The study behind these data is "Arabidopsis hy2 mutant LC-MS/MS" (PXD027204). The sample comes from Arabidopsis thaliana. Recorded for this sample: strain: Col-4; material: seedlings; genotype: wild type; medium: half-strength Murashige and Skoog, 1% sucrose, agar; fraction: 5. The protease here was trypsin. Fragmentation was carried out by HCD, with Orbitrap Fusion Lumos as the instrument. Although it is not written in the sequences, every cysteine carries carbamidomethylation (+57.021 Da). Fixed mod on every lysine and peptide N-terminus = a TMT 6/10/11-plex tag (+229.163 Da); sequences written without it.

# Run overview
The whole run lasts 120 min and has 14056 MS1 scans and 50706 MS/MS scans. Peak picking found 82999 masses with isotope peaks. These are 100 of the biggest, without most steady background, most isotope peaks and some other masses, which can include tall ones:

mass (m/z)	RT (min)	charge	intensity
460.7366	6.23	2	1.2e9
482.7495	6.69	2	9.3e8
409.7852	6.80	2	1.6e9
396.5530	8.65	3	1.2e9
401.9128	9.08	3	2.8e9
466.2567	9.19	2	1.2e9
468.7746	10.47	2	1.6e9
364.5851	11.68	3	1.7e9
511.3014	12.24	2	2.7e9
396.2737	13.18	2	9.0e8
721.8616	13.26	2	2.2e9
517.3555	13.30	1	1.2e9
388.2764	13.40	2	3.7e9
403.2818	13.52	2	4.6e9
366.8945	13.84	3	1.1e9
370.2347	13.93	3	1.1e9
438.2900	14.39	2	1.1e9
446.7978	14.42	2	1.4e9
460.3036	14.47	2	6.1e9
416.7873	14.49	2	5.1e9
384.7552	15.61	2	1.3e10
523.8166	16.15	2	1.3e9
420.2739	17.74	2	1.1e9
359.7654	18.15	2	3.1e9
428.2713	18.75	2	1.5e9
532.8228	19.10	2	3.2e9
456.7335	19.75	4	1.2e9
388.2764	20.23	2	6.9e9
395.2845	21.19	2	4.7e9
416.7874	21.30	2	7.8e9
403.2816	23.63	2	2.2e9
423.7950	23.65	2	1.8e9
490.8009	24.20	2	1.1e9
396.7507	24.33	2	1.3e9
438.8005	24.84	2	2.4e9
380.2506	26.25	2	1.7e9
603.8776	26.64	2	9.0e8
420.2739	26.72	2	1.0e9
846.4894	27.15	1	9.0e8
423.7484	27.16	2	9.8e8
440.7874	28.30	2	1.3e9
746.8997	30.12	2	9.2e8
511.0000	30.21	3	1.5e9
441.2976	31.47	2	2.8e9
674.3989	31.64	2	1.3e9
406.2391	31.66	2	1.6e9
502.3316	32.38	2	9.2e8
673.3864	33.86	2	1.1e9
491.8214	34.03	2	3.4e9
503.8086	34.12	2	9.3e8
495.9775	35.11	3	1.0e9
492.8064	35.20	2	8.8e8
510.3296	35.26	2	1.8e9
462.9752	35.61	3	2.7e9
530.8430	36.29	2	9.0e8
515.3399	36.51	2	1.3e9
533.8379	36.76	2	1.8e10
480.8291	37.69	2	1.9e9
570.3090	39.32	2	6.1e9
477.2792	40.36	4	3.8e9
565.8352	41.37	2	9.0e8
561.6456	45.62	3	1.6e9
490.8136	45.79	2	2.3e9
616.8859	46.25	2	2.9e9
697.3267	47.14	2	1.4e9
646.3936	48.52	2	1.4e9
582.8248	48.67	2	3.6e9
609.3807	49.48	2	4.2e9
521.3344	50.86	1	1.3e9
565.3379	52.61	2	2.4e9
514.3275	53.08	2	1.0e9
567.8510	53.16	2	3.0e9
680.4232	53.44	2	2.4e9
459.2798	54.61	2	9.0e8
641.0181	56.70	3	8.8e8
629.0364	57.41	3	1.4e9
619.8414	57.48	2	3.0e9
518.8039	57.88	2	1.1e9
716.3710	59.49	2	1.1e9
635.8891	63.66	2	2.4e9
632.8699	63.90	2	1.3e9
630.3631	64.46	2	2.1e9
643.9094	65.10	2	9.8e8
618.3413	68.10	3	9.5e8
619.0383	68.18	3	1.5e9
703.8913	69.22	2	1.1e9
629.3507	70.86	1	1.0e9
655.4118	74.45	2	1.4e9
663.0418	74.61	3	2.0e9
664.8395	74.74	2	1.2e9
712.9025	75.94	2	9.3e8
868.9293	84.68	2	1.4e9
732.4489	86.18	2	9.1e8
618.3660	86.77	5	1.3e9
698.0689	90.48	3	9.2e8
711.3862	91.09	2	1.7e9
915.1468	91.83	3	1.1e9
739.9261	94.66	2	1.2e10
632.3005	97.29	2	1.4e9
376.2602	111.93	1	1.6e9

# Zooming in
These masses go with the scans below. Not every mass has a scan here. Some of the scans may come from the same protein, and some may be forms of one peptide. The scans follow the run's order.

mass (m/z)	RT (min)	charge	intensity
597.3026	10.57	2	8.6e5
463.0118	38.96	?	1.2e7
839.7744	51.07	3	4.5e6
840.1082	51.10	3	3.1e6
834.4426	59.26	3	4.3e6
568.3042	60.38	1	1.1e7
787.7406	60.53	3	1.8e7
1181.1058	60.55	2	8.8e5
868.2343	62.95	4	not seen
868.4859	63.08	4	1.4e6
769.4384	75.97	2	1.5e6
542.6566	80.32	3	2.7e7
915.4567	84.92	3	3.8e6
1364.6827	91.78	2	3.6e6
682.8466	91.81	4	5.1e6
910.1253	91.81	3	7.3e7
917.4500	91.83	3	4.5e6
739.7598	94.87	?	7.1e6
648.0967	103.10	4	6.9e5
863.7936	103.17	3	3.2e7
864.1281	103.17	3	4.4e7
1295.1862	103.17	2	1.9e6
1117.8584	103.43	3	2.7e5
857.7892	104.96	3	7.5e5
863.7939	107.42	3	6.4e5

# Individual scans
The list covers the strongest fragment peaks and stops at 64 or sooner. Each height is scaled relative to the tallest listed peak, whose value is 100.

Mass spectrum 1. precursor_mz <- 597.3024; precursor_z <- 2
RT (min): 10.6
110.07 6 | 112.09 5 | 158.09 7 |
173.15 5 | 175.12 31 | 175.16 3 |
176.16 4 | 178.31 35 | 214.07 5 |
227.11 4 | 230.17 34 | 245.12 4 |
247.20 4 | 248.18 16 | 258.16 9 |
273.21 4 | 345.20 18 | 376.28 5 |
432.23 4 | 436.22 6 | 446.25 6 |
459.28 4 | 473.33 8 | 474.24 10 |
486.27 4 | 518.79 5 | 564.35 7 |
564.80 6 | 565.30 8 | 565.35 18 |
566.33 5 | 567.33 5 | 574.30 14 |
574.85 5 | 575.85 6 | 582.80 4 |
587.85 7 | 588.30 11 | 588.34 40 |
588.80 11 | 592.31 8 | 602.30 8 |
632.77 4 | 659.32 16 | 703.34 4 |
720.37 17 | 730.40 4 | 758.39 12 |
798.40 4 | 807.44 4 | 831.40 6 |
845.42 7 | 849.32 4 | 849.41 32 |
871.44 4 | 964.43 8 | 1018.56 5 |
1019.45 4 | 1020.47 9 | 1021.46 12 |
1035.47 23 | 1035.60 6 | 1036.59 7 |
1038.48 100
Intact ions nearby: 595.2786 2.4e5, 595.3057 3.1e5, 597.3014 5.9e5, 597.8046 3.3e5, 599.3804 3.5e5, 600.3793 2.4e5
Proposed peptide: DEQGVSSSR
Estimated confidence: 99%
Other candidates: none in contention
Source protein: ATP-dependent zinc metalloprotease FTSH 2, chloroplastic (FTSH2, O80860)
Explained peaks: 112.09 (imm. R-NH3) | 158.09 (y1-NH3+) | 175.12 (y1+) | 230.17 (cleaved tag) | 245.12 (y2-NH3+) | 345.20 (b1+) | 436.22 (y4+) | 446.25 (a2+) | 474.24 (b2+) | 574.30 (a3+) | 588.30 (parent-H2O++) | 588.80 (parent-NH3++) | 592.31 (y6+) | 602.30 (b3+) | 659.32 (b4+) | 703.34 (y7-NH3+) | 720.37 (y7+) | 730.40 (a5+) | 758.39 (b5+) | 831.40 (y8-H2O+) | 845.42 (b6+) | 849.41 (y8+)

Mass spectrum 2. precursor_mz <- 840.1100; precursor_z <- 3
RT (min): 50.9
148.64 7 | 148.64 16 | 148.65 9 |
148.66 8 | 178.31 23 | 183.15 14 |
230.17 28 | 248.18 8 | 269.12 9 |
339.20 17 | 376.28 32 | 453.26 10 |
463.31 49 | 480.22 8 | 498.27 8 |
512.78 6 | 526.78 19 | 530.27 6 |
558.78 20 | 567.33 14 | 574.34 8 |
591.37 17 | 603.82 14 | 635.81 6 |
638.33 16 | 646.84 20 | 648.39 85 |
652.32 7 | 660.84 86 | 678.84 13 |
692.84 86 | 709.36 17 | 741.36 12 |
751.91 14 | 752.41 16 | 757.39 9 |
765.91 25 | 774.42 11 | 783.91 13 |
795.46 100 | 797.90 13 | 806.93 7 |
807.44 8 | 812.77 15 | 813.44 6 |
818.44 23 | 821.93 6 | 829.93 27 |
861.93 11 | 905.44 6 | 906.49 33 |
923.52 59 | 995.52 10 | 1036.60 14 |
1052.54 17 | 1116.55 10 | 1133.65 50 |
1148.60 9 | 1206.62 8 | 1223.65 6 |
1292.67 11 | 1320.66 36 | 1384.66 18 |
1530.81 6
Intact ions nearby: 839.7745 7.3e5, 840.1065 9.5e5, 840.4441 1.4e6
Proposed peptide: RSGGGM[Oxidation]GGPGGPGNPLQFGQSK picked at isotope +1
Estimated confidence: 95%
Other candidates: none in contention
Source protein: ATP-dependent zinc metalloprotease FTSH 2, chloroplastic (FTSH2, O80860)
Explained peaks: 230.17 (cleaved tag) | 269.12 (internal-PGN) | 339.20 (internal-PLQ) | 376.28 (y1+) | 453.26 (y6-H2O++) | 463.31 (y2+) | 480.22 (internal-PGGPGN) | 530.27 (b10++) | 558.78 (b11++) | 567.33 (y8++) | 574.34 (y3-NH3+) | 591.37 (y3+) | 635.81 (b13++) | 648.39 (y4+) | 692.84 (b14++) | 741.36 (b15++) | 795.46 (y5+) | 797.90 (b16++) | 818.44 (parent-CH4SO+++) | 861.93 (b17++) | 905.44 (b8+) | 906.49 (y6-NH3+) | 923.52 (y6+) | 995.52 (b10-CH4SO+) | 1036.60 (y7+) | 1052.54 (b11-CH4SO+) | 1116.55 (b11+) | 1133.65 (y8+) | 1206.62 (b13-CH4SO+) | 1320.66 (b14-CH4SO+) | 1384.66 (b14+) | 1530.81 (b16-CH4SO+)

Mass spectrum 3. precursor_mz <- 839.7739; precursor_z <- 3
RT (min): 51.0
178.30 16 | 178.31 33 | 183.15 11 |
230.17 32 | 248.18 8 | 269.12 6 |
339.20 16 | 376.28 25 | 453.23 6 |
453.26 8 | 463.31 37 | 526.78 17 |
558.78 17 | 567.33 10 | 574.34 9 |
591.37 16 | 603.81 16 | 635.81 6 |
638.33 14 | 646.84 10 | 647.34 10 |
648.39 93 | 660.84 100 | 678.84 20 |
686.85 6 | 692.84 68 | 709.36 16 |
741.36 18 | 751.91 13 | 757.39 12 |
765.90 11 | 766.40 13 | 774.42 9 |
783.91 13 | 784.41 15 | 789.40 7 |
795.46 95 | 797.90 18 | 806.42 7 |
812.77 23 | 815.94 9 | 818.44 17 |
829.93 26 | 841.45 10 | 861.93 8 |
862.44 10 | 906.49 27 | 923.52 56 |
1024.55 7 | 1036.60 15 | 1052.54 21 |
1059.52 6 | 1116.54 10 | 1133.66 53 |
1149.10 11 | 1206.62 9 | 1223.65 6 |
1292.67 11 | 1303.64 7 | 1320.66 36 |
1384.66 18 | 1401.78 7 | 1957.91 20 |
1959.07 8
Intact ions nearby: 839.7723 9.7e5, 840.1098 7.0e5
Proposed peptide: RSGGGM[Oxidation]GGPGGPGNPLQFGQSK
Estimated confidence: 99%
Other candidates: none in contention
Source protein: ATP-dependent zinc metalloprotease FTSH 2, chloroplastic (FTSH2, O80860)
Explained peaks: 230.17 (cleaved tag) | 269.12 (internal-PGN) | 339.20 (internal-PLQ) | 376.28 (y1+) | 453.23 (b8++) | 453.26 (y6-H2O++) | 463.31 (y2+) | 558.78 (b11++) | 567.33 (y8++) | 574.34 (y3-NH3+) | 591.37 (y3+) | 635.81 (b13++) | 648.39 (y4+) | 692.84 (b14++) | 741.36 (b15++) | 789.40 (b16-NH3++) | 795.46 (y5+) | 797.90 (b16++) | 818.44 (parent-CH4SO+++) | 841.45 (b8-CH4SO+) | 861.93 (b17++) | 862.44 (b17++ iso1) | 906.49 (y6-NH3+) | 923.52 (y6+) | 1036.60 (y7+) | 1052.54 (b11-CH4SO+) | 1059.52 (b10+) | 1116.54 (b11+) | 1133.66 (y8+) | 1206.62 (b13-CH4SO+) | 1320.66 (b14-CH4SO+) | 1384.66 (b14+) | 1401.78 (y11+)

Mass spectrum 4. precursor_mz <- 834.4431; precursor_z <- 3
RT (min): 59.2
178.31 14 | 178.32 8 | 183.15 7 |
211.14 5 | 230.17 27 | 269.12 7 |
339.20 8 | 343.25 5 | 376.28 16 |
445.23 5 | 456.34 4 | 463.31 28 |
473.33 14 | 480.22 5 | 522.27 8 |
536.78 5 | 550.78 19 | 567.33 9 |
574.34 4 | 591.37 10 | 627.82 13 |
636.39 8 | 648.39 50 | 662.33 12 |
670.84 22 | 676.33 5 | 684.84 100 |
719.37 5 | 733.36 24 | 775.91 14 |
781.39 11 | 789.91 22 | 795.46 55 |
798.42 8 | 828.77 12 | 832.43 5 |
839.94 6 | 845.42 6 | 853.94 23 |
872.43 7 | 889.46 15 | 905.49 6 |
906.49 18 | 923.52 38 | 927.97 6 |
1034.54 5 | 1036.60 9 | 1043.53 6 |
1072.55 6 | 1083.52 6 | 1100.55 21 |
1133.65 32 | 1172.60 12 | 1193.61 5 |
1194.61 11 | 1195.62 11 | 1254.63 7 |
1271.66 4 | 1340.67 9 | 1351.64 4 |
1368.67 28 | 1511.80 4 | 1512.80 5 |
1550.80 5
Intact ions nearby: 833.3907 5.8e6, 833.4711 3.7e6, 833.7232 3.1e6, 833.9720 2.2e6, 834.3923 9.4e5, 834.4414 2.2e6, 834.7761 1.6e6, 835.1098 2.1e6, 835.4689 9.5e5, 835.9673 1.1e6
Against scan 3, the neutral mass is about 15.99 Da lighter. Recurring here: that scan's y2+, y3+, y4+, y5+, y6+, y7+, y8+ and y8++. Shifted by that mass, divided by the ion's charge: scan 3's b8++ to 445.23, b10+ to 1043.53, b11+ to 1100.55, b11++ to 550.78, b13++ to 627.82.
Proposed peptide: RSGGGMGGPGGPGNPLQFGQSK
Estimated confidence: 99%
Other candidates: none in contention
Source protein: ATP-dependent zinc metalloprotease FTSH 2, chloroplastic (FTSH2, O80860)
Explained peaks: 183.15 (internal-PL-CO) | 211.14 (internal-PL) | 230.17 (cleaved tag) | 269.12 (internal-PGN) | 339.20 (internal-PLQ) | 376.28 (y1+) | 445.23 (b8++) | 463.31 (y2+) | 480.22 (internal-PGGPGN) | 522.27 (b10++) | 550.78 (b11++) | 567.33 (y8++) | 574.34 (y3-NH3+) | 591.37 (y3+) | 627.82 (b13++) | 648.39 (y4+) | 676.33 (b14-NH3++) | 684.84 (b14++) | 733.36 (b15++) | 781.39 (b16-NH3++) | 789.91 (b16++) | 795.46 (y5+) | 798.42 (y14-NH3++) | 828.77 (parent-NH3+++) | 832.43 (b7+) | 845.42 (b17-NH3++) | 853.94 (b17++) | 872.43 (b8-NH3+) | 889.46 (b8+) | 906.49 (y6-NH3+) | 923.52 (y6+) | 1036.60 (y7+) | 1043.53 (b10+) | 1072.55 (a11+) | 1083.52 (b11-NH3+) | 1100.55 (b11+) | 1133.65 (y8+) | 1254.63 (b13+) | 1340.67 (a14+) | 1351.64 (b14-NH3+) | 1368.67 (b14+)

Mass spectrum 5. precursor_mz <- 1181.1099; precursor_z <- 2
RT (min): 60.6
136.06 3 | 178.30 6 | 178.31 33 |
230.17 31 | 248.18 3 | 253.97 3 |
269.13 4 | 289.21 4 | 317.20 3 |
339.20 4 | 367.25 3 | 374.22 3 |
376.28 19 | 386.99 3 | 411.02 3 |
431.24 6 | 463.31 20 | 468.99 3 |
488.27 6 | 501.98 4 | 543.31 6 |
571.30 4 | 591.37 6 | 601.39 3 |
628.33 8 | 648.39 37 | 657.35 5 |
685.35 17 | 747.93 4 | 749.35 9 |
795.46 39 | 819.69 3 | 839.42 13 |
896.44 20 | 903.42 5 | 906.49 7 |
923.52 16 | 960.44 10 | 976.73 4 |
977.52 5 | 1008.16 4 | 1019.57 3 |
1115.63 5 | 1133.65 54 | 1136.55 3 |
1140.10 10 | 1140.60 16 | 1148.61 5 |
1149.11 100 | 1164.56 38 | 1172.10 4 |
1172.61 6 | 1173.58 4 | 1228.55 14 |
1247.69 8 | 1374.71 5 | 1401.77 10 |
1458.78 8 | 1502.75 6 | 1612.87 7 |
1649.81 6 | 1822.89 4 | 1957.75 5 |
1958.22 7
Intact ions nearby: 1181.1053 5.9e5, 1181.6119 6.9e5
Against scan 3, this peptide measures about 156.09 Da lighter. The peaks in common include that scan's y1+, y2+, y3+, y4+, y5+, y6+, y8+ and y11+. Shifted by that mass: that scan's b10+ to 903.42 (b9+ here), b11+ to 960.44 (b10+ here), b14+ to 1228.55 (b13+ here).
Proposed peptide: SGGGM[Oxidation]GGPGGPGNPLQFGQSK
Estimated confidence: 99%
Other candidates: none in contention
Source protein: ATP-dependent zinc metalloprotease FTSH 2, chloroplastic (FTSH2, O80860)
Explained peaks: 230.17 (cleaved tag) | 269.13 (internal-PGN) | 289.21 (a1+) | 317.20 (b1+) | 339.20 (internal-PLQ) | 374.22 (b2+) | 376.28 (y1+) | 431.24 (b3+) | 463.31 (y2+) | 488.27 (b4+) | 571.30 (b5-CH4SO+) | 591.37 (y3+) | 628.33 (b6-CH4SO+) | 648.39 (y4+) | 685.35 (b7-CH4SO+) | 749.35 (b7+) | 795.46 (y5+) | 839.42 (b9-CH4SO+) | 896.44 (b10-CH4SO+) | 903.42 (b9+) | 906.49 (y6-NH3+) | 923.52 (y6+) | 960.44 (b10+) | 1019.57 (y7-NH3+) | 1115.63 (y8-H2O+) | 1133.65 (y8+) | 1149.11 (parent-CH4SO++) | 1164.56 (b13-CH4SO+) | 1172.10 (parent-H2O++) | 1172.61 (parent-H2O++ iso1) | 1228.55 (b13+) | 1247.69 (y9+) | 1401.77 (y11+) | 1458.78 (y12+) | 1502.75 (b16-CH4SO+) | 1612.87 (y14+)

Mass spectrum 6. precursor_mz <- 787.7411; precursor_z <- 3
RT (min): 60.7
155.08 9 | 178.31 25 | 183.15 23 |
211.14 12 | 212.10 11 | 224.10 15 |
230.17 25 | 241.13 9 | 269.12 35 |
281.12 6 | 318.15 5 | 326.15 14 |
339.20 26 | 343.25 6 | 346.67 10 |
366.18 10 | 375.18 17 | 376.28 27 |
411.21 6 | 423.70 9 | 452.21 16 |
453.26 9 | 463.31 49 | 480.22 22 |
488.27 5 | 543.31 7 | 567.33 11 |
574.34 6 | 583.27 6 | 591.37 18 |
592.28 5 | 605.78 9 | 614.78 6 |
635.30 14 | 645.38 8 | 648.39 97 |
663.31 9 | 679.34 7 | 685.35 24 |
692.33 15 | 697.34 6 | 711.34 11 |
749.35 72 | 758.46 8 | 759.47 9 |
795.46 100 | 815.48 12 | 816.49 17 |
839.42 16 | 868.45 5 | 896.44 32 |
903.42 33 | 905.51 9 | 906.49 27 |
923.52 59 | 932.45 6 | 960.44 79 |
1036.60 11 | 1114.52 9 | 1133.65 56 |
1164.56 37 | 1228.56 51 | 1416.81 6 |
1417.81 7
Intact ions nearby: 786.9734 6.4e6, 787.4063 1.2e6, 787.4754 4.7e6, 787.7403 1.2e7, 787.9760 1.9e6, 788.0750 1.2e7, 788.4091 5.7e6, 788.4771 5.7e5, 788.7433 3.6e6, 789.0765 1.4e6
The same neutral mass as scan 5, in a different charge state and at about the same time. Shared peaks include that scan's b13+, y1+, y2+, y3+, y4+, y5+, y6+ and y8+.
Proposed peptide: SGGGM[Oxidation]GGPGGPGNPLQFGQSK
Estimated confidence: 99%
Other candidates: none in contention
Source protein: ATP-dependent zinc metalloprotease FTSH 2, chloroplastic (FTSH2, O80860)
Explained peaks: 155.08 (internal-GP) | 183.15 (internal-PL-CO) | 211.14 (internal-PL) | 212.10 (internal-NP) | 230.17 (cleaved tag) | 269.12 (internal-PGN) | 326.15 (internal-GPGN) | 339.20 (internal-PLQ) | 366.18 (internal-PGNP) | 376.28 (y1+) | 453.26 (y6-H2O++) | 463.31 (y2+) | 480.22 (internal-PGGPGN) | 488.27 (b4+) | 567.33 (y8++) | 574.34 (y3-NH3+) | 591.37 (y3+) | 635.30 (b5+) | 648.39 (y4+) | 685.35 (b7-CH4SO+) | 692.33 (b6+) | 749.35 (b7+) | 795.46 (y5+) | 839.42 (b9-CH4SO+) | 896.44 (b10-CH4SO+) | 903.42 (b9+) | 905.51 (y6-H2O+) | 906.49 (y6-NH3+) | 923.52 (y6+) | 932.45 (a10+) | 960.44 (b10+) | 1036.60 (y7+) | 1114.52 (b12+) | 1133.65 (y8+) | 1164.56 (b13-CH4SO+) | 1228.56 (b13+)

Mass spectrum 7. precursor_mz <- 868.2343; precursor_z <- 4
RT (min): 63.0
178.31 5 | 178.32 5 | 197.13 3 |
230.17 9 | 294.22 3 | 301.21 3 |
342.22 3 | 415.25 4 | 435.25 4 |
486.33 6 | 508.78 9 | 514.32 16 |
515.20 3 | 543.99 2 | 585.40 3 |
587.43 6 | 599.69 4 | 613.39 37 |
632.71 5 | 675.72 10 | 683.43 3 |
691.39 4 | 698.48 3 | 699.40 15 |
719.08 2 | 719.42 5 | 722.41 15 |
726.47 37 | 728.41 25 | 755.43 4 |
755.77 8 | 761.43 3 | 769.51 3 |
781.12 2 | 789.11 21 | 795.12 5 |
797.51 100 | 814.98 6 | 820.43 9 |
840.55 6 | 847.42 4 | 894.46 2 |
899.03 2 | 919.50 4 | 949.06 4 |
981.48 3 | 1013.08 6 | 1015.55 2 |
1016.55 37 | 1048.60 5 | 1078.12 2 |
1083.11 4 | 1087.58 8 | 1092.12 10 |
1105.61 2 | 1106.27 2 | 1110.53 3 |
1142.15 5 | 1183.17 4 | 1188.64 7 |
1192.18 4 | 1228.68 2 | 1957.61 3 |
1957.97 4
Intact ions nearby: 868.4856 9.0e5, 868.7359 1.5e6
Proposed peptide: KPEAEEEKPAVEASVTAPVEKADE
Estimated confidence: 99%
Other candidates: none in contention
Source protein: Cytosolic calcium-binding protein 1 (CCaP1, Q9SXE9)
Explained peaks: 230.17 (cleaved tag) | 294.22 (b1++) | 508.78 (y7++) | 587.43 (b1+) | 599.69 (b10+++) | 632.71 (b11+++) | 675.72 (b12+++) | 683.43 (internal-PVEK) | 691.39 (y4+) | 699.40 (b13+++) | 728.41 (b14+++) | 761.43 (b15+++) | 795.12 (b16+++) | 814.98 (b8++) | 820.43 (y5+) | 899.03 (b10++) | 919.50 (y6+) | 1013.08 (b12++) | 1016.55 (y7+) | 1048.60 (b13++) | 1083.11 (b14-H2O++) | 1087.58 (y8+) | 1092.12 (b14++) | 1183.17 (b16-H2O++) | 1188.64 (y9+) | 1192.18 (b16++)

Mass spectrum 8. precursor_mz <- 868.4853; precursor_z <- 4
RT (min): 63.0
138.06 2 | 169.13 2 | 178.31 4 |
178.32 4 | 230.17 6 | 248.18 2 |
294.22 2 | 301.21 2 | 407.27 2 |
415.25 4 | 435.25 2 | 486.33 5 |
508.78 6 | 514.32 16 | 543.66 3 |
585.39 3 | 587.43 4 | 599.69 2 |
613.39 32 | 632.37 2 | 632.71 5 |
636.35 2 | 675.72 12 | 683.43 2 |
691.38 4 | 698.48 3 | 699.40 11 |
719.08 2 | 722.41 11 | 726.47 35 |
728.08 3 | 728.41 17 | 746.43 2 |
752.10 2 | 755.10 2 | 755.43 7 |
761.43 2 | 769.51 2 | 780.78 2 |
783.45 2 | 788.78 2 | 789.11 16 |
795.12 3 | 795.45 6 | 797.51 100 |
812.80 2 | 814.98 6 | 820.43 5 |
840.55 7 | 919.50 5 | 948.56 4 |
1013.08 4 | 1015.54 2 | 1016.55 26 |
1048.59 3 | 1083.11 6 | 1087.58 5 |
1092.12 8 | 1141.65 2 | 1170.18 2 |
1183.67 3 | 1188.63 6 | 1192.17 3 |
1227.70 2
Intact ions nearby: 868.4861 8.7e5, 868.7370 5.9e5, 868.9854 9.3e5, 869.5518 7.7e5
Proposed peptide: KPEAEEEKPAVEASVTAPVEKADE picked at isotope +1
Estimated confidence: 99%
Other candidates: none in contention
Source protein: Cytosolic calcium-binding protein 1 (CCaP1, Q9SXE9)
Explained peaks: 230.17 (cleaved tag) | 294.22 (b1++) | 407.27 (b3++) | 508.78 (y7++) | 543.66 (b8+++) | 587.43 (b1+) | 599.69 (b10+++) | 632.71 (b11+++) | 636.35 (b7++) | 675.72 (b12+++) | 683.43 (internal-PVEK) | 691.38 (y4+) | 699.40 (b13+++) | 728.41 (b14+++) | 761.43 (b15+++) | 795.12 (b16+++) | 795.45 (b16+++ iso1) | 814.98 (b8++) | 820.43 (y5+) | 919.50 (y6+) | 948.56 (b11++) | 1013.08 (b12++) | 1016.55 (y7+) | 1048.59 (b13++) | 1083.11 (b14-H2O++) | 1087.58 (y8+) | 1092.12 (b14++) | 1141.65 (b15++) | 1183.67 (b16-NH3++) | 1188.63 (y9+) | 1192.17 (b16++) | 1227.70 (b17++)

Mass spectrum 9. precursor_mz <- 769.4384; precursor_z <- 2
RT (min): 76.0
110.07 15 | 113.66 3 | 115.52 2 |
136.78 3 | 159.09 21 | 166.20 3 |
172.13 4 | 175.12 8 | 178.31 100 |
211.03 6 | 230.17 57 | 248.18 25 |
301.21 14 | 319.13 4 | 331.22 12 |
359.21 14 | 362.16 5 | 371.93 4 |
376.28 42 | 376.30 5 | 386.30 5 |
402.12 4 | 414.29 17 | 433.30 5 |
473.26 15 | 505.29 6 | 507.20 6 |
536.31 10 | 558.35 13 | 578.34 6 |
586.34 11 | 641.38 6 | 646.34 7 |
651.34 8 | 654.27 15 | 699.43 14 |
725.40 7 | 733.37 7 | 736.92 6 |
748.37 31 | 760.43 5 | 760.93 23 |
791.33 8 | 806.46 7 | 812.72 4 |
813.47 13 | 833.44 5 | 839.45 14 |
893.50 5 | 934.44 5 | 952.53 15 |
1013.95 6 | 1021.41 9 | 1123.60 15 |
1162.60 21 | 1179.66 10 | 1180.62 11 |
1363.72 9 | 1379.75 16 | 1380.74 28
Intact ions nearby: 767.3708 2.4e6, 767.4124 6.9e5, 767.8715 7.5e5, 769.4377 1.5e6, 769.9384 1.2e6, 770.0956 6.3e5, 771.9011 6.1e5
Proposed peptide: ENILNFSDK
Estimated confidence: 99%
Other candidates: none in contention
Source protein: Hypersensitive-induced response protein 4 (HIR4, Q9FHM7)
Explained peaks: 230.17 (cleaved tag) | 331.22 (a1+) | 359.21 (b1+) | 376.28 (y1+) | 473.26 (b2+) | 558.35 (a3+) | 578.34 (y3+) | 586.34 (b3+) | 699.43 (b4+) | 725.40 (y4+) | 760.43 (parent-H2O++) | 760.93 (parent-NH3++) | 813.47 (b5+) | 839.45 (y5+) | 952.53 (y6+) | 1162.60 (b8+) | 1179.66 (y8+)
Likely co-fragmented peptide: EWTSPFEGK (2+), giving 433.30 (y2+) | 646.34 (b3+) | 733.37 (b4+) | 806.46 (y5+) | 893.50 (y6+) | 1180.62 (y8+)

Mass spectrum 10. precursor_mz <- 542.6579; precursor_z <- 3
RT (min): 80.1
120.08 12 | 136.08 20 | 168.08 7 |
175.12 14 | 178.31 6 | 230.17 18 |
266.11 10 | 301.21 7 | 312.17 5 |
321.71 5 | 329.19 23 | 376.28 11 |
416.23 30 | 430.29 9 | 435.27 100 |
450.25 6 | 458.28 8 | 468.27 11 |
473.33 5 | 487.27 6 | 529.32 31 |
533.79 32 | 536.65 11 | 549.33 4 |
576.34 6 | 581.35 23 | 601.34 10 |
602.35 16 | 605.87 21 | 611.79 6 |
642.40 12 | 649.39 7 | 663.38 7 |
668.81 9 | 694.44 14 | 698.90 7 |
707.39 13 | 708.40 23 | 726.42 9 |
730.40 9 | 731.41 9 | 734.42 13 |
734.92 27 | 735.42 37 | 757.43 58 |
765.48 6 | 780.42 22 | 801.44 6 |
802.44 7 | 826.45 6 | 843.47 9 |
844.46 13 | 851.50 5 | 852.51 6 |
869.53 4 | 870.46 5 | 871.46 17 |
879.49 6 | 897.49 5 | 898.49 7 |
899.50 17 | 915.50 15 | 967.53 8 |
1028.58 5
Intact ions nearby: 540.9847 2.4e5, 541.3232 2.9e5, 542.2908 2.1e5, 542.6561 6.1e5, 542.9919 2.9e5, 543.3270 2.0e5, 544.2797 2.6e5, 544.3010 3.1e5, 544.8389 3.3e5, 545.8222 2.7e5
Proposed peptide: ADILDSALLRPGR
Estimated confidence: 99%
Other candidates: none in contention
Source protein: ATP-dependent zinc metalloprotease FTSH 2, chloroplastic (FTSH2, O80860) (or a close relative)
Explained peaks: 175.12 (y1+) | 230.17 (cleaved tag) | 301.21 (b1+) | 312.17 (y3-NH3+) | 329.19 (y3+) | 416.23 (b2+) | 435.27 (y8++) | 468.27 (y4-NH3+) | 529.32 (b3+) | 536.65 (parent-H2O+++) | 549.33 (y10++) | 581.35 (y5-NH3+) | 605.87 (y11++) | 642.40 (b4+) | 649.39 (b10++) | 663.38 (y12++) | 694.44 (y6-NH3+) | 726.42 (b12++) | 757.43 (b5+) | 765.48 (y7-NH3+) | 826.45 (b6-H2O+) | 844.46 (b6+) | 852.51 (y8-NH3+) | 869.53 (y8+) | 897.49 (b7-H2O+) | 915.50 (b7+) | 967.53 (y9-NH3+) | 1028.58 (b8+)

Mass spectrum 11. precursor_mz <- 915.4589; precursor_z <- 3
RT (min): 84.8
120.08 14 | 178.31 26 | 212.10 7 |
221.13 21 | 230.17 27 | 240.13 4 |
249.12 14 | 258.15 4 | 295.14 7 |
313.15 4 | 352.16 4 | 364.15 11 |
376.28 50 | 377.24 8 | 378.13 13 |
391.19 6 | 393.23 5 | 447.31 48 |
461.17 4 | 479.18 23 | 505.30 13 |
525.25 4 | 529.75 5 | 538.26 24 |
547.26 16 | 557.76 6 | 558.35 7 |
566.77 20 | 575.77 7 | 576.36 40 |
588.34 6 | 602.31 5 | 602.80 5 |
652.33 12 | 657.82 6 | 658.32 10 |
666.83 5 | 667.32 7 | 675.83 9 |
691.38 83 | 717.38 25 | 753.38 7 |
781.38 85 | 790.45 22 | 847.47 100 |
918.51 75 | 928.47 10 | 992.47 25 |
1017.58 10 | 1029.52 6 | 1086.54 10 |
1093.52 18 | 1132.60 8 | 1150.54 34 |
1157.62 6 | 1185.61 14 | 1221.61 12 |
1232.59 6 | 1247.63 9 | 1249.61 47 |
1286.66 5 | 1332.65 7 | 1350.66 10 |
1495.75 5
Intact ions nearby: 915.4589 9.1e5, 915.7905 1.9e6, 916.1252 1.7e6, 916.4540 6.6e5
Proposed peptide: FQM[Oxidation]EPNTGVTFDDVAGVDEAK
Estimated confidence: 99%
Other candidates: none in contention
Source protein: ATP-dependent zinc metalloprotease FTSH 2, chloroplastic (FTSH2, O80860) (or a close relative)
Explained peaks: 120.08 (imm. F) | 212.10 (internal-PN) | 221.13 (internal-TF-CO) | 230.17 (cleaved tag) | 240.13 (internal-TGV-H2O) | 249.12 (internal-TF) | 258.15 (internal-TGV) | 295.14 (internal-PNT-H2O) | 313.15 (internal-PNT) | 364.15 (internal-TFD) | 376.28 (y1+) | 377.24 (b1+) | 378.13 (internal-FDD) | 447.31 (y2+) | 479.18 (internal-TFDD) | 505.30 (b2+) | 558.35 (y3-H2O+) | 576.36 (y3+) | 588.34 (b3-CH4SO+) | 652.33 (b3+) | 691.38 (y4+) | 717.38 (b4-CH4SO+) | 753.38 (a4+) | 781.38 (b4+) | 790.45 (y5+) | 847.47 (y6+) | 918.51 (y7+) | 928.47 (b6-CH4SO+) | 992.47 (b6+) | 1017.58 (y8+) | 1029.52 (b7-CH4SO+) | 1086.54 (b8-CH4SO+) | 1093.52 (b7+) | 1132.60 (y9+) | 1150.54 (b8+) | 1185.61 (b9-CH4SO+) | 1221.61 (a9+) | 1232.59 (b9-NH3+) | 1247.63 (y10+) | 1249.61 (b9+) | 1286.66 (b10-CH4SO+) | 1332.65 (b10-H2O+) | 1350.66 (b10+) | 1495.75 (y12+)

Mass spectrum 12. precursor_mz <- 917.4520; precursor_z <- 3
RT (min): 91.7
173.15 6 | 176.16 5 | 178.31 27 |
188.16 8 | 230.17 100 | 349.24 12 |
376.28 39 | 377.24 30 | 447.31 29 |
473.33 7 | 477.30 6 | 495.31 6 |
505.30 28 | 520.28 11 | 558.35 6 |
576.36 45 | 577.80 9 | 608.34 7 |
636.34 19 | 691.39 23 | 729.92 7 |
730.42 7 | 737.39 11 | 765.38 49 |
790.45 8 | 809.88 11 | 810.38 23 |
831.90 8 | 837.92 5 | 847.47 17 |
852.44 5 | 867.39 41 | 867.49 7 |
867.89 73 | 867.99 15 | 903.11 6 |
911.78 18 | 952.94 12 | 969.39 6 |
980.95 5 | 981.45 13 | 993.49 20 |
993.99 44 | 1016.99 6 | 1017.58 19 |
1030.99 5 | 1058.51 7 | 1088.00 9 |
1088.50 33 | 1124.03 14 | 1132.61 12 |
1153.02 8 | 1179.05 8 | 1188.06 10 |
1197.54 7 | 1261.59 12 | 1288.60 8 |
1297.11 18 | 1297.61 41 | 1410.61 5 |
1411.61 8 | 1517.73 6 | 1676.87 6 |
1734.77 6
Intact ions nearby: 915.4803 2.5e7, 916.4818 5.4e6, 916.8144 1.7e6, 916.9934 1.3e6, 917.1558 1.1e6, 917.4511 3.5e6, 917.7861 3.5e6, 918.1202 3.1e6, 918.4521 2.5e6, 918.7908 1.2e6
Relative to scan 11, the neutral mass is about 5.98 Da heavier. The peaks in common include scan 11's b2+, y1+, y2+, y3+, y4+, y5+, y6+ and y8+.
Proposed peptide: FQMEPNTGVTFDDVAGVDEAK with a sodium ion in place of a proton (+21.982 Da) (unlocalised)
Estimated confidence: 90%
Other candidates: none in contention
Source protein: ATP-dependent zinc metalloprotease FTSH 2, chloroplastic (FTSH2, O80860) (or a close relative)
Explained peaks: 230.17 (cleaved tag) | 349.24 (a1+) | 376.28 (y1+) | 377.24 (b1+) | 447.31 (y2+) | 477.30 (a2+) | 505.30 (b2+) | 558.35 (y3-H2O+) | 576.36 (y3+) | 577.80 (y9++) | 608.34 (a3+) | 636.34 (b3+) | 691.39 (y4+) | 737.39 (a4+) | 765.38 (b4+) | 790.45 (y5+) | 847.47 (y6+) | 911.78 (parent-NH3+++) | 993.49 (y17++) | 993.99 (y17++ iso1) | 1017.58 (y8+) | 1179.05 (y20-NH3++) | 1517.73 (y12+)

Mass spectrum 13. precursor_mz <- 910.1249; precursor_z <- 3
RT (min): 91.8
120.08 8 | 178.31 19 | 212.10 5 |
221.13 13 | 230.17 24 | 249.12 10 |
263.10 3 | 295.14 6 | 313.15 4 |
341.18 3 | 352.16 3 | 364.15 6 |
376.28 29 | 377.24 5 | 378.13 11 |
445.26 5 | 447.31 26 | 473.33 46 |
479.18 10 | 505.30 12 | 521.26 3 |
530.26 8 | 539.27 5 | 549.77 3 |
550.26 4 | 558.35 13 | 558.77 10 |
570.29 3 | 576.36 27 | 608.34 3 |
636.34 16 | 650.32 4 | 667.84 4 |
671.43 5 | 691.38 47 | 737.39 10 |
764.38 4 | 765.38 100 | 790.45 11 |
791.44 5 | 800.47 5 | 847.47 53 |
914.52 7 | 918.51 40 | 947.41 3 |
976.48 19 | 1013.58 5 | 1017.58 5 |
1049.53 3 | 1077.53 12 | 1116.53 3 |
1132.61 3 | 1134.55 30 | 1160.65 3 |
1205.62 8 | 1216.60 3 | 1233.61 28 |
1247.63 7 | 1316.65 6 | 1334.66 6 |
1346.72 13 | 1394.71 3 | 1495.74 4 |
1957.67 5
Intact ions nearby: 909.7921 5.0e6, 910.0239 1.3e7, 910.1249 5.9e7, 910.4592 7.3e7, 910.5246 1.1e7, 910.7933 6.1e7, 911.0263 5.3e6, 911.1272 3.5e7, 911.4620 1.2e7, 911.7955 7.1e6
Compared with scan 11, the neutral mass is about 16.00 Da lighter. The peaks in common include that scan's y4+, y5+, y6+, y7+, y8+, y9+, y10+ and y12+. Moved by the same mass: that scan's b3+ to 636.34, b4+ to 765.38, b6+ to 976.48, b7+ to 1077.53, b8+ to 1134.55.
Proposed peptide: FQMEPNTGVTFDDVAGVDEAK
Estimated confidence: 99%
Other candidates: none in contention
Source protein: ATP-dependent zinc metalloprotease FTSH 2, chloroplastic (FTSH2, O80860) (or a close relative)
Explained peaks: 120.08 (imm. F) | 212.10 (internal-PN) | 221.13 (internal-TF-CO) | 230.17 (cleaved tag) | 249.12 (internal-TF) | 263.10 (internal-FD) | 295.14 (internal-PNT-H2O) | 313.15 (internal-PNT) | 364.15 (internal-TFD) | 376.28 (y1+) | 377.24 (b1+) | 378.13 (internal-FDD) | 447.31 (y2+) | 479.18 (internal-TFDD) | 505.30 (b2+) | 558.35 (y3-H2O+) | 570.29 (internal-PNTGVT) | 576.36 (y3+) | 608.34 (a3+) | 636.34 (b3+) | 691.38 (y4+) | 737.39 (a4+) | 765.38 (b4+) | 790.45 (y5+) | 847.47 (y6+) | 918.51 (y7+) | 976.48 (b6+) | 1017.58 (y8+) | 1049.53 (a7+) | 1077.53 (b7+) | 1116.53 (b8-H2O+) | 1132.61 (y9+) | 1134.55 (b8+) | 1205.62 (a9+) | 1216.60 (b9-NH3+) | 1233.61 (b9+) | 1247.63 (y10+) | 1316.65 (b10-H2O+) | 1334.66 (b10+) | 1394.71 (y11+) | 1495.74 (y12+)
Likely co-fragmented peptide: SQLLENVFADPK (2+), giving 445.26 (b2+) | 473.33 (y2+) | 671.43 (b4+) | 800.47 (b5+) | 914.52 (b6+) | 1013.58 (b7+) | 1160.65 (b8+) | 1346.72 (b10+)

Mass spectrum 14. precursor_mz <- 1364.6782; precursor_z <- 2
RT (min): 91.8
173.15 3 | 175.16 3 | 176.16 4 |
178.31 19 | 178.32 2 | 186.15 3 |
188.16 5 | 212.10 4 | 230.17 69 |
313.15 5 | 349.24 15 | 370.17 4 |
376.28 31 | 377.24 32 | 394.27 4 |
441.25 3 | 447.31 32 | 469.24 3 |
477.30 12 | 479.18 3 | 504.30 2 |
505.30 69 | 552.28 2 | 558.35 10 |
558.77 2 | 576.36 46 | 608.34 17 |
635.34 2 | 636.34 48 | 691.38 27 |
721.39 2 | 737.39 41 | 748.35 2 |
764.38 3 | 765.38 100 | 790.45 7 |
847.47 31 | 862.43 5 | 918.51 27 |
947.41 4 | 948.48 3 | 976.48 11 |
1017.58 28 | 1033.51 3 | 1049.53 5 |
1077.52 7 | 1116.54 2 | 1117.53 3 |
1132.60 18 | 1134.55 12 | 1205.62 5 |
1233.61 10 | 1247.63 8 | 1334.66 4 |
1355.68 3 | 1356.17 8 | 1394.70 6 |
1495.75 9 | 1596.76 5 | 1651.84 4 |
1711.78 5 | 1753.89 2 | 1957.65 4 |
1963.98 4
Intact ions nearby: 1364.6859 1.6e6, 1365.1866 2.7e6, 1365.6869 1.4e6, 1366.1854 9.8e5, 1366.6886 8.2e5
The same neutral mass as scan 13, in a different charge state and at about the same time. The peaks in common include that scan's y5+, y6+, y7+, y8+, y9+, y10+, y11+ and y12+.
Proposed peptide: FQMEPNTGVTFDDVAGVDEAK
Estimated confidence: 99%
Other candidates: none in contention
Source protein: ATP-dependent zinc metalloprotease FTSH 2, chloroplastic (FTSH2, O80860) (or a close relative)
Explained peaks: 212.10 (internal-PN) | 230.17 (cleaved tag) | 313.15 (internal-PNT) | 349.24 (a1+) | 370.17 (internal-PNTG) | 376.28 (y1+) | 377.24 (b1+) | 447.31 (y2+) | 469.24 (internal-PNTGV) | 477.30 (a2+) | 479.18 (internal-TFDD) | 505.30 (b2+) | 558.35 (y3-H2O+) | 576.36 (y3+) | 608.34 (a3+) | 636.34 (b3+) | 691.38 (y4+) | 737.39 (a4+) | 748.35 (b4-NH3+) | 765.38 (b4+) | 790.45 (y5+) | 847.47 (y6+) | 862.43 (b5+) | 918.51 (y7+) | 948.48 (a6+) | 976.48 (b6+) | 1017.58 (y8+) | 1049.53 (a7+) | 1077.52 (b7+) | 1116.54 (b8-H2O+) | 1132.60 (y9+) | 1134.55 (b8+) | 1205.62 (a9+) | 1233.61 (b9+) | 1247.63 (y10+) | 1334.66 (b10+) | 1355.68 (parent-H2O++) | 1356.17 (parent-NH3++) | 1394.70 (y11+) | 1495.75 (y12+) | 1596.76 (b12+) | 1651.84 (y14+) | 1711.78 (b13+) | 1963.98 (y17+)

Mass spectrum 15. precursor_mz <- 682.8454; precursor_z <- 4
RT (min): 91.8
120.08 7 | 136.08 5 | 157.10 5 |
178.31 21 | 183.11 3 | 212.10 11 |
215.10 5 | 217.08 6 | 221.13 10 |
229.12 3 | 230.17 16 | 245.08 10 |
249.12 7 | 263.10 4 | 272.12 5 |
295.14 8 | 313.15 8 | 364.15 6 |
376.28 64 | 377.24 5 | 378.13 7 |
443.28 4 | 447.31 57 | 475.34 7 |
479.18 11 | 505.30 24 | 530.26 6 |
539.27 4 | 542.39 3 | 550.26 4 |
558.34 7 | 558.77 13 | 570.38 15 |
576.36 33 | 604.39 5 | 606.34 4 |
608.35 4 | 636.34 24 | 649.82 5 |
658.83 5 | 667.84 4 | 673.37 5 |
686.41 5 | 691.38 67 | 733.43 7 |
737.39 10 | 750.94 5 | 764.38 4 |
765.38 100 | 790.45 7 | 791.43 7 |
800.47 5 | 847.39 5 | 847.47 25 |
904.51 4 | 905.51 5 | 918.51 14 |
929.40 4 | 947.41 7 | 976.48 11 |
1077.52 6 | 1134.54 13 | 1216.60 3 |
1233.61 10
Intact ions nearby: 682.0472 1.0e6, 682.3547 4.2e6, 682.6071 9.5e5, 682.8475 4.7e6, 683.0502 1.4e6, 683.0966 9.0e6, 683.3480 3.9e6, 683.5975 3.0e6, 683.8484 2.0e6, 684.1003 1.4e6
The same neutral mass as scan 13, at another charge and at about the same time. Recurring here: that scan's b9+, y1+, y2+, y3+, y4+, y5+, y6+ and y7+.
Proposed peptide: FQMEPNTGVTFDDVAGVDEAK
Estimated confidence: 99%
Other candidates: none in contention
Source protein: ATP-dependent zinc metalloprotease FTSH 2, chloroplastic (FTSH2, O80860) (or a close relative)
Explained peaks: 120.08 (imm. F) | 157.10 (internal-GV) | 212.10 (internal-PN) | 215.10 (internal-DV) | 217.08 (internal-DE-CO) | 221.13 (internal-TF-CO) | 230.17 (cleaved tag) | 245.08 (internal-DE) | 249.12 (internal-TF) | 263.10 (internal-FD) | 272.12 (internal-GVD) | 295.14 (internal-PNT-H2O) | 313.15 (internal-PNT) | 364.15 (internal-TFD) | 376.28 (y1+) | 377.24 (b1+) | 378.13 (internal-FDD) | 447.31 (y2+) | 479.18 (internal-TFDD) | 505.30 (b2+) | 558.34 (y3-H2O+) | 576.36 (y3+) | 608.35 (a3+) | 636.34 (b3+) | 673.37 (y4-H2O+) | 691.38 (y4+) | 737.39 (a4+) | 765.38 (b4+) | 790.45 (y5+) | 847.47 (y6+) | 918.51 (y7+) | 976.48 (b6+) | 1077.52 (b7+) | 1134.54 (b8+) | 1233.61 (b9+)

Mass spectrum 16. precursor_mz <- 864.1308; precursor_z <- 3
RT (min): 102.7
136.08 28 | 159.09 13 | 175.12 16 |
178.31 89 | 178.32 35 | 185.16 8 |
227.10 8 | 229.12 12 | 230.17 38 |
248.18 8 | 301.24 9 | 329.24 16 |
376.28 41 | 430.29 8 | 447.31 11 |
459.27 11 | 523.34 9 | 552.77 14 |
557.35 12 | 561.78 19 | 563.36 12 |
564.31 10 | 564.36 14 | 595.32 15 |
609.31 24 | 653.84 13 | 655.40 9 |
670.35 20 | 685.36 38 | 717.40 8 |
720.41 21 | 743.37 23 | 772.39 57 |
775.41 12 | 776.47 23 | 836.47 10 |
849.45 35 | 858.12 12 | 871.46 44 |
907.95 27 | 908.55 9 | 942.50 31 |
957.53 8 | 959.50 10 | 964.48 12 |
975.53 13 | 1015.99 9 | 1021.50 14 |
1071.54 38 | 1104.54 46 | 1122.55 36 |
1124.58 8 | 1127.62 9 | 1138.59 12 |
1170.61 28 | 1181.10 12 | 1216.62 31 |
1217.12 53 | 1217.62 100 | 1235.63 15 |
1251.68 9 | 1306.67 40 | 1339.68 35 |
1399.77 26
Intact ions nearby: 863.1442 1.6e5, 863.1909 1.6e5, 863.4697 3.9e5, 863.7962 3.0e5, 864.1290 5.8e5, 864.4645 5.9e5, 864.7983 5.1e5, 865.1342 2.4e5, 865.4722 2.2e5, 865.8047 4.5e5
Proposed peptide: VDLYEN[Deamidated]GTIAIVEAVSPELGNR picked at isotope +1
Estimated confidence: 90%
Other candidates: none in contention
Source protein: ATP-dependent zinc metalloprotease FTSH 2, chloroplastic (FTSH2, O80860) (or a close relative)
Explained peaks: 136.08 (imm. Y) | 175.12 (y1+) | 227.10 (internal-PE) | 229.12 (internal-DL) | 230.17 (cleaved tag) | 301.24 (a1+) | 329.24 (b1+) | 459.27 (y4+) | 557.35 (b3+) | 685.36 (y6+) | 720.41 (b4+) | 772.39 (y7+) | 849.45 (b5+) | 871.46 (y8+) | 942.50 (y9+) | 964.48 (b6+) | 1021.50 (b7+) | 1071.54 (y10+) | 1104.54 (b8-H2O+) | 1122.55 (b8+) | 1170.61 (y11+) | 1217.62 (b9-H2O+) | 1235.63 (b9+) | 1306.67 (b10+)

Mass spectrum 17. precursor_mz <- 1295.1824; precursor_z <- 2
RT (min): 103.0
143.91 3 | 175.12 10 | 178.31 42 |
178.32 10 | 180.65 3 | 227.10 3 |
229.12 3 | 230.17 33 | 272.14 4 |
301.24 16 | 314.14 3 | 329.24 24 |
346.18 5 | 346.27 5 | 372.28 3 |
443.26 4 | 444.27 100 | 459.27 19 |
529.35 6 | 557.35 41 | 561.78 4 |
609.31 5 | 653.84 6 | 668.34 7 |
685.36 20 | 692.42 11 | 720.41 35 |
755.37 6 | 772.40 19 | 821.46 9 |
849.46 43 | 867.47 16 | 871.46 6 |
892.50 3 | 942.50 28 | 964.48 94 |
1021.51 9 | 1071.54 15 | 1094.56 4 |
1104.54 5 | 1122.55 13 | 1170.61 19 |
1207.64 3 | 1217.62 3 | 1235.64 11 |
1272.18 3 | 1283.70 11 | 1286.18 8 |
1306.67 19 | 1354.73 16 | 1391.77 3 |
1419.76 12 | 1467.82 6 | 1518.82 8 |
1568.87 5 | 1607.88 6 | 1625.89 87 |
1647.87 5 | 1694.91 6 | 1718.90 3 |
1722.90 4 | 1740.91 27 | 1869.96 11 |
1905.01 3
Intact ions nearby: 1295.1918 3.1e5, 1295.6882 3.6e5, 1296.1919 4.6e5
Proposed peptide: VDLYEN[Deamidated]GTIAIVEAVSPELGNR
Estimated confidence: 99%
Other candidates: none in contention
Source protein: ATP-dependent zinc metalloprotease FTSH 2, chloroplastic (FTSH2, O80860) (or a close relative)
Explained peaks: 175.12 (y1+) | 227.10 (internal-PE) | 229.12 (internal-DL) | 230.17 (cleaved tag) | 272.14 (y2-NH3+) | 301.24 (a1+) | 314.14 (internal-SPE) | 329.24 (b1+) | 346.18 (y3+) | 444.27 (b2+) | 459.27 (y4+) | 529.35 (a3+) | 557.35 (b3+) | 668.34 (y6-NH3+) | 685.36 (y6+) | 692.42 (a4+) | 720.41 (b4+) | 755.37 (y7-NH3+) | 772.40 (y7+) | 821.46 (a5+) | 849.46 (b5+) | 871.46 (y8+) | 942.50 (y9+) | 964.48 (b6+) | 1021.51 (b7+) | 1071.54 (y10+) | 1094.56 (a8+) | 1104.54 (b8-H2O+) | 1122.55 (b8+) | 1170.61 (y11+) | 1207.64 (a9+) | 1217.62 (b9-H2O+) | 1235.64 (b9+) | 1283.70 (y12+) | 1286.18 (parent-H2O++) | 1306.67 (b10+) | 1354.73 (y13+) | 1391.77 (a11+) | 1419.76 (b11+) | 1467.82 (y14+) | 1518.82 (b12+) | 1568.87 (y15+) | 1607.88 (y16-H2O+) | 1625.89 (y16+) | 1647.87 (b13+) | 1718.90 (b14+) | 1722.90 (y17-H2O+) | 1740.91 (y17+) | 1869.96 (y18+) | 1905.01 (b16+)

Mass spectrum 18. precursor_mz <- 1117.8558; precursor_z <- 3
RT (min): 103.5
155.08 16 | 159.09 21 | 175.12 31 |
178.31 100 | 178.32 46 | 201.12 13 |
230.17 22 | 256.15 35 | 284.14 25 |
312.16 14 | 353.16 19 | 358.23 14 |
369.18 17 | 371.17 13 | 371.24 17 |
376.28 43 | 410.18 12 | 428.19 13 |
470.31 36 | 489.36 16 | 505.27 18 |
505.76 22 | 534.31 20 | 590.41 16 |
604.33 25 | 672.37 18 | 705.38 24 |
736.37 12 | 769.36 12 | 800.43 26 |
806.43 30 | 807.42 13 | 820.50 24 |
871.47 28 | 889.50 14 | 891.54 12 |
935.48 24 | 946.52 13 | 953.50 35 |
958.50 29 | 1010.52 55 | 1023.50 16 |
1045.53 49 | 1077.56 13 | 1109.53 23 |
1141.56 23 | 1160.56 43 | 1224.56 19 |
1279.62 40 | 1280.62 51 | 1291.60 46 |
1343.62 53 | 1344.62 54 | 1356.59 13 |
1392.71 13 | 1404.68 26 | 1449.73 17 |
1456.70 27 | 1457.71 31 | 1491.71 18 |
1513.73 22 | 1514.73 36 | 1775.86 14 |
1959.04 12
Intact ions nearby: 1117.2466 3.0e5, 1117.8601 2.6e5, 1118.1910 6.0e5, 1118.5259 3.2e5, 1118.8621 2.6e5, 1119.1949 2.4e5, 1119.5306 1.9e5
Proposed peptide: QM[Oxidation]VTTFGMSDIGPWSLMDSSAQSDVIM[Oxidation]R
Estimated confidence: 99%
Other candidates: none in contention
Source protein: ATP-dependent zinc metalloprotease FTSH 2, chloroplastic (FTSH2, O80860)
Explained peaks: 159.09 (imm. W) | 175.12 (y1+) | 230.17 (cleaved tag) | 353.16 (internal-PWS-H2O) | 358.23 (b1+) | 371.17 (internal-PWS) | 371.24 (y3-CH4SO+) | 428.19 (internal-GPWS) | 470.31 (y4-CH4SO+) | 505.27 (b2+) | 534.31 (y4+) | 604.33 (b3+) | 672.37 (y6-CH4SO+) | 705.38 (b4+) | 736.37 (y6+) | 800.43 (y7-CH4SO+) | 806.43 (b5+) | 871.47 (y8-CH4SO+) | 889.50 (b6-CH4SO+) | 946.52 (b7-CH4SO+) | 953.50 (b6+) | 958.50 (y9-CH4SO+) | 1010.52 (b7+) | 1045.53 (y10-CH4SO+) | 1077.56 (b8-CH4SO+) | 1109.53 (y10+) | 1141.56 (b8+) | 1160.56 (y11-CH4SO+) | 1224.56 (y11+) | 1279.62 (b10-CH4SO+) | 1280.62 (b10-CH4SO+ iso1) | 1291.60 (y12-CH4SO+) | 1343.62 (b10+) | 1344.62 (b10+ iso1) | 1392.71 (b11-CH4SO+) | 1404.68 (y13-CH4SO+) | 1449.73 (b12-CH4SO+) | 1456.70 (b11+) | 1457.71 (b11+ iso1) | 1491.71 (y14-CH4SO+) | 1513.73 (b12+) | 1514.73 (b12+ iso1)

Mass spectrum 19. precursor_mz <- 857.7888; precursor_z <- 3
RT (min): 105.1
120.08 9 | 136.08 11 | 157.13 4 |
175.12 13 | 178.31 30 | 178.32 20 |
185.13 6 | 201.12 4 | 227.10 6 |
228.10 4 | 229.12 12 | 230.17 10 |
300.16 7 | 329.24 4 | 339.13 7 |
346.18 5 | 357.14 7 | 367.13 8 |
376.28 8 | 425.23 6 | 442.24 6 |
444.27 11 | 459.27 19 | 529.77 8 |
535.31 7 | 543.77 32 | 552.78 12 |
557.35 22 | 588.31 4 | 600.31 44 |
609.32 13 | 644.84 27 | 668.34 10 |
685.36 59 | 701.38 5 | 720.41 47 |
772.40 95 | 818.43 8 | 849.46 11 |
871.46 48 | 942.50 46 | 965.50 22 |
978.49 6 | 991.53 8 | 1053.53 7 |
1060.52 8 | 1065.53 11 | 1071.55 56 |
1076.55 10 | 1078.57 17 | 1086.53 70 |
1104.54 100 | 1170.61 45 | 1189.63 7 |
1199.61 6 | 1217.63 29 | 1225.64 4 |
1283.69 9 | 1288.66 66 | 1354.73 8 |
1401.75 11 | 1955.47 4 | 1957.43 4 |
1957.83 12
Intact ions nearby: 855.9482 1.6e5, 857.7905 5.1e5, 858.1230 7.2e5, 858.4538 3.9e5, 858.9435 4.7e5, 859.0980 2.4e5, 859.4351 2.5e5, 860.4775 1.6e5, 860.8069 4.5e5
Against scan 17, this peptide measures about 18.01 Da lighter. The peaks in common include that scan's y6+, y7+, y8+, y9+, y10+, y11+, y12+ and y13+. Shifted by that mass: that scan's b8+ to 1104.54, b9+ to 1217.63, b10+ to 1288.66, b11+ to 1401.75.
Proposed peptide: VDLYEN[Ammonia-loss]GTIAIVEAVSPELGNR
Estimated confidence: 70%
Other candidates: none in contention
Source protein: ATP-dependent zinc metalloprotease FTSH 2, chloroplastic (FTSH2, O80860) (or a close relative), if the peptide is right
Explained peaks: 136.08 (imm. Y) | 157.13 (internal-IA-CO) | 175.12 (y1+) | 185.13 (internal-IA) | 201.12 (internal-DL-CO) | 227.10 (internal-PE) | 229.12 (internal-DL) | 230.17 (cleaved tag) | 300.16 (internal-VEA) | 329.24 (b1+) | 346.18 (y3+) | 442.24 (y4-NH3+) | 444.27 (b2+) | 459.27 (y4+) | 557.35 (b3+) | 588.31 (y5+) | 668.34 (y6-NH3+) | 685.36 (y6+) | 720.41 (b4+) | 772.40 (y7+) | 849.46 (b5+) | 871.46 (y8+) | 942.50 (y9+) | 1053.53 (y10-H2O+) | 1071.55 (y10+) | 1076.55 (a8+) | 1086.53 (b8-H2O+) | 1104.54 (b8+) | 1170.61 (y11+) | 1189.63 (a9+) | 1199.61 (b9-H2O+) | 1217.63 (b9+) | 1283.69 (y12+) | 1288.66 (b10+) | 1354.73 (y13+) | 1401.75 (b11+)

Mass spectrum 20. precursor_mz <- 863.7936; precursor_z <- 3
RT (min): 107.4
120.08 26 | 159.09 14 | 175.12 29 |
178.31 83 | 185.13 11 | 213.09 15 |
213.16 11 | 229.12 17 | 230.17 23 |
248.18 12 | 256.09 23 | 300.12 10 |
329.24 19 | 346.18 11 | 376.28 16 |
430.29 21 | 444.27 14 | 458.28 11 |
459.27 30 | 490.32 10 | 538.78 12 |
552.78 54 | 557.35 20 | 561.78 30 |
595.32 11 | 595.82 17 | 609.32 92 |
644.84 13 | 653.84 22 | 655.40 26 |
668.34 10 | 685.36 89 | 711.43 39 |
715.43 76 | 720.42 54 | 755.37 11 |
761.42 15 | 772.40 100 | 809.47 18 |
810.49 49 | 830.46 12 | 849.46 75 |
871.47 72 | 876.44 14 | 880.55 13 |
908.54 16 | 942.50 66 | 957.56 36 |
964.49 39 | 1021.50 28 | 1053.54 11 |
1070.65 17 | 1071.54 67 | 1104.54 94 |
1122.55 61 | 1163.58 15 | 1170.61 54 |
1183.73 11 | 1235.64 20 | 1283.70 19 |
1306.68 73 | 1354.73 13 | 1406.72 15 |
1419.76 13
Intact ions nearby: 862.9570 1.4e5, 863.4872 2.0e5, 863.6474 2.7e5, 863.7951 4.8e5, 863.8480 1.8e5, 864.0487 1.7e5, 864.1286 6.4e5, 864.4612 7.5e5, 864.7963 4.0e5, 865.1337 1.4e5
The same neutral mass as scan 17, in a different charge state, but 4 min later. Shared peaks include scan 17's y6+, y7+, y8+, y9+, y10+, y11+, y12+ and y13+.
Proposed peptide: VDLYEN[Deamidated]GTIAIVEAVSPELGNR
Estimated confidence: 99%
Other candidates: none in contention
Source protein: ATP-dependent zinc metalloprotease FTSH 2, chloroplastic (FTSH2, O80860) (or a close relative)
Explained peaks: 175.12 (y1+) | 185.13 (internal-IA) | 213.16 (internal-IV) | 229.12 (internal-DL) | 230.17 (cleaved tag) | 329.24 (b1+) | 346.18 (y3+) | 444.27 (b2+) | 459.27 (y4+) | 557.35 (b3+) | 668.34 (y6-NH3+) | 685.36 (y6+) | 720.42 (b4+) | 755.37 (y7-NH3+) | 772.40 (y7+) | 849.46 (b5+) | 871.47 (y8+) | 942.50 (y9+) | 964.49 (b6+) | 1021.50 (b7+) | 1053.54 (y10-H2O+) | 1071.54 (y10+) | 1104.54 (b8-H2O+) | 1122.55 (b8+) | 1170.61 (y11+) | 1235.64 (b9+) | 1283.70 (y12+) | 1306.68 (b10+) | 1354.73 (y13+) | 1419.76 (b11+)

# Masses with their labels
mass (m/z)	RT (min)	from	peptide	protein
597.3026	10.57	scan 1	DEQGVSSSR	FTSH2
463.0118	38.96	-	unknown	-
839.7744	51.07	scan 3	RSGGGM[Oxidation]GGPGGPGNPLQFGQSK	FTSH2
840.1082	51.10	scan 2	RSGGGM[Oxidation]GGPGGPGNPLQFGQSK picked at isotope +1	FTSH2
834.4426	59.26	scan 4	RSGGGMGGPGGPGNPLQFGQSK	FTSH2
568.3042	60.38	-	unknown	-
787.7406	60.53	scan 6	SGGGM[Oxidation]GGPGGPGNPLQFGQSK	FTSH2
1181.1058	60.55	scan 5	SGGGM[Oxidation]GGPGGPGNPLQFGQSK	FTSH2
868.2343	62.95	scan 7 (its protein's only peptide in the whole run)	KPEAEEEKPAVEASVTAPVEKADE	CCaP1 (rests on one peptide)
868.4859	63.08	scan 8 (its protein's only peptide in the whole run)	KPEAEEEKPAVEASVTAPVEKADE picked at isotope +1	CCaP1 (rests on one peptide)
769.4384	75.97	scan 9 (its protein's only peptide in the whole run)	ENILNFSDK	HIR4 (rests on one peptide)
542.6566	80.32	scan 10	ADILDSALLRPGR	FTSH2 (or a close relative)
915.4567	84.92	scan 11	FQM[Oxidation]EPNTGVTFDDVAGVDEAK	FTSH2 (or a close relative)
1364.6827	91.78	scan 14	FQMEPNTGVTFDDVAGVDEAK	FTSH2 (or a close relative)
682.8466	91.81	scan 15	FQMEPNTGVTFDDVAGVDEAK	FTSH2 (or a close relative)
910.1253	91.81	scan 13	FQMEPNTGVTFDDVAGVDEAK	FTSH2 (or a close relative)
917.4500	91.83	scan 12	FQMEPNTGVTFDDVAGVDEAK plus a sodium ion in place of a proton (+21.982 Da), site not determined	FTSH2 (or a close relative)
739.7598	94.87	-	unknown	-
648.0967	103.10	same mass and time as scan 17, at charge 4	VDLYEN[Deamidated]GTIAIVEAVSPELGNR	FTSH2 (or a close relative)
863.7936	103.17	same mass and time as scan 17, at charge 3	VDLYEN[Deamidated]GTIAIVEAVSPELGNR	FTSH2 (or a close relative)
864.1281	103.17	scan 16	VDLYEN[Deamidated]GTIAIVEAVSPELGNR picked at isotope +1	FTSH2 (or a close relative)
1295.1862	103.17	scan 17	VDLYEN[Deamidated]GTIAIVEAVSPELGNR	FTSH2 (or a close relative)
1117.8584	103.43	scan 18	QM[Oxidation]VTTFGMSDIGPWSLMDSSAQSDVIM[Oxidation]R	FTSH2
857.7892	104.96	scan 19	VDLYEN[Ammonia-loss]GTIAIVEAVSPELGNR (uncertain)	FTSH2 (or a close relative), if the peptide is right
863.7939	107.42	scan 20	VDLYEN[Deamidated]GTIAIVEAVSPELGNR	FTSH2 (or a close relative)

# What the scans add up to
- Scans 1, 2, 3, 4, 5, 6, 10, 11, 12, 13, 14, 15, 16, 17, 18 and 20: 7 peptides of ATP-dependent zinc metalloprotease FTSH 2, chloroplastic (FTSH2, O80860). These scans cover residues 83-91, 109-130, 192-213, 216-236, 375-387 and 576-603 of its 695 residues. 3 of the peptides could also come from a close relative. Scan 19 may belong here too.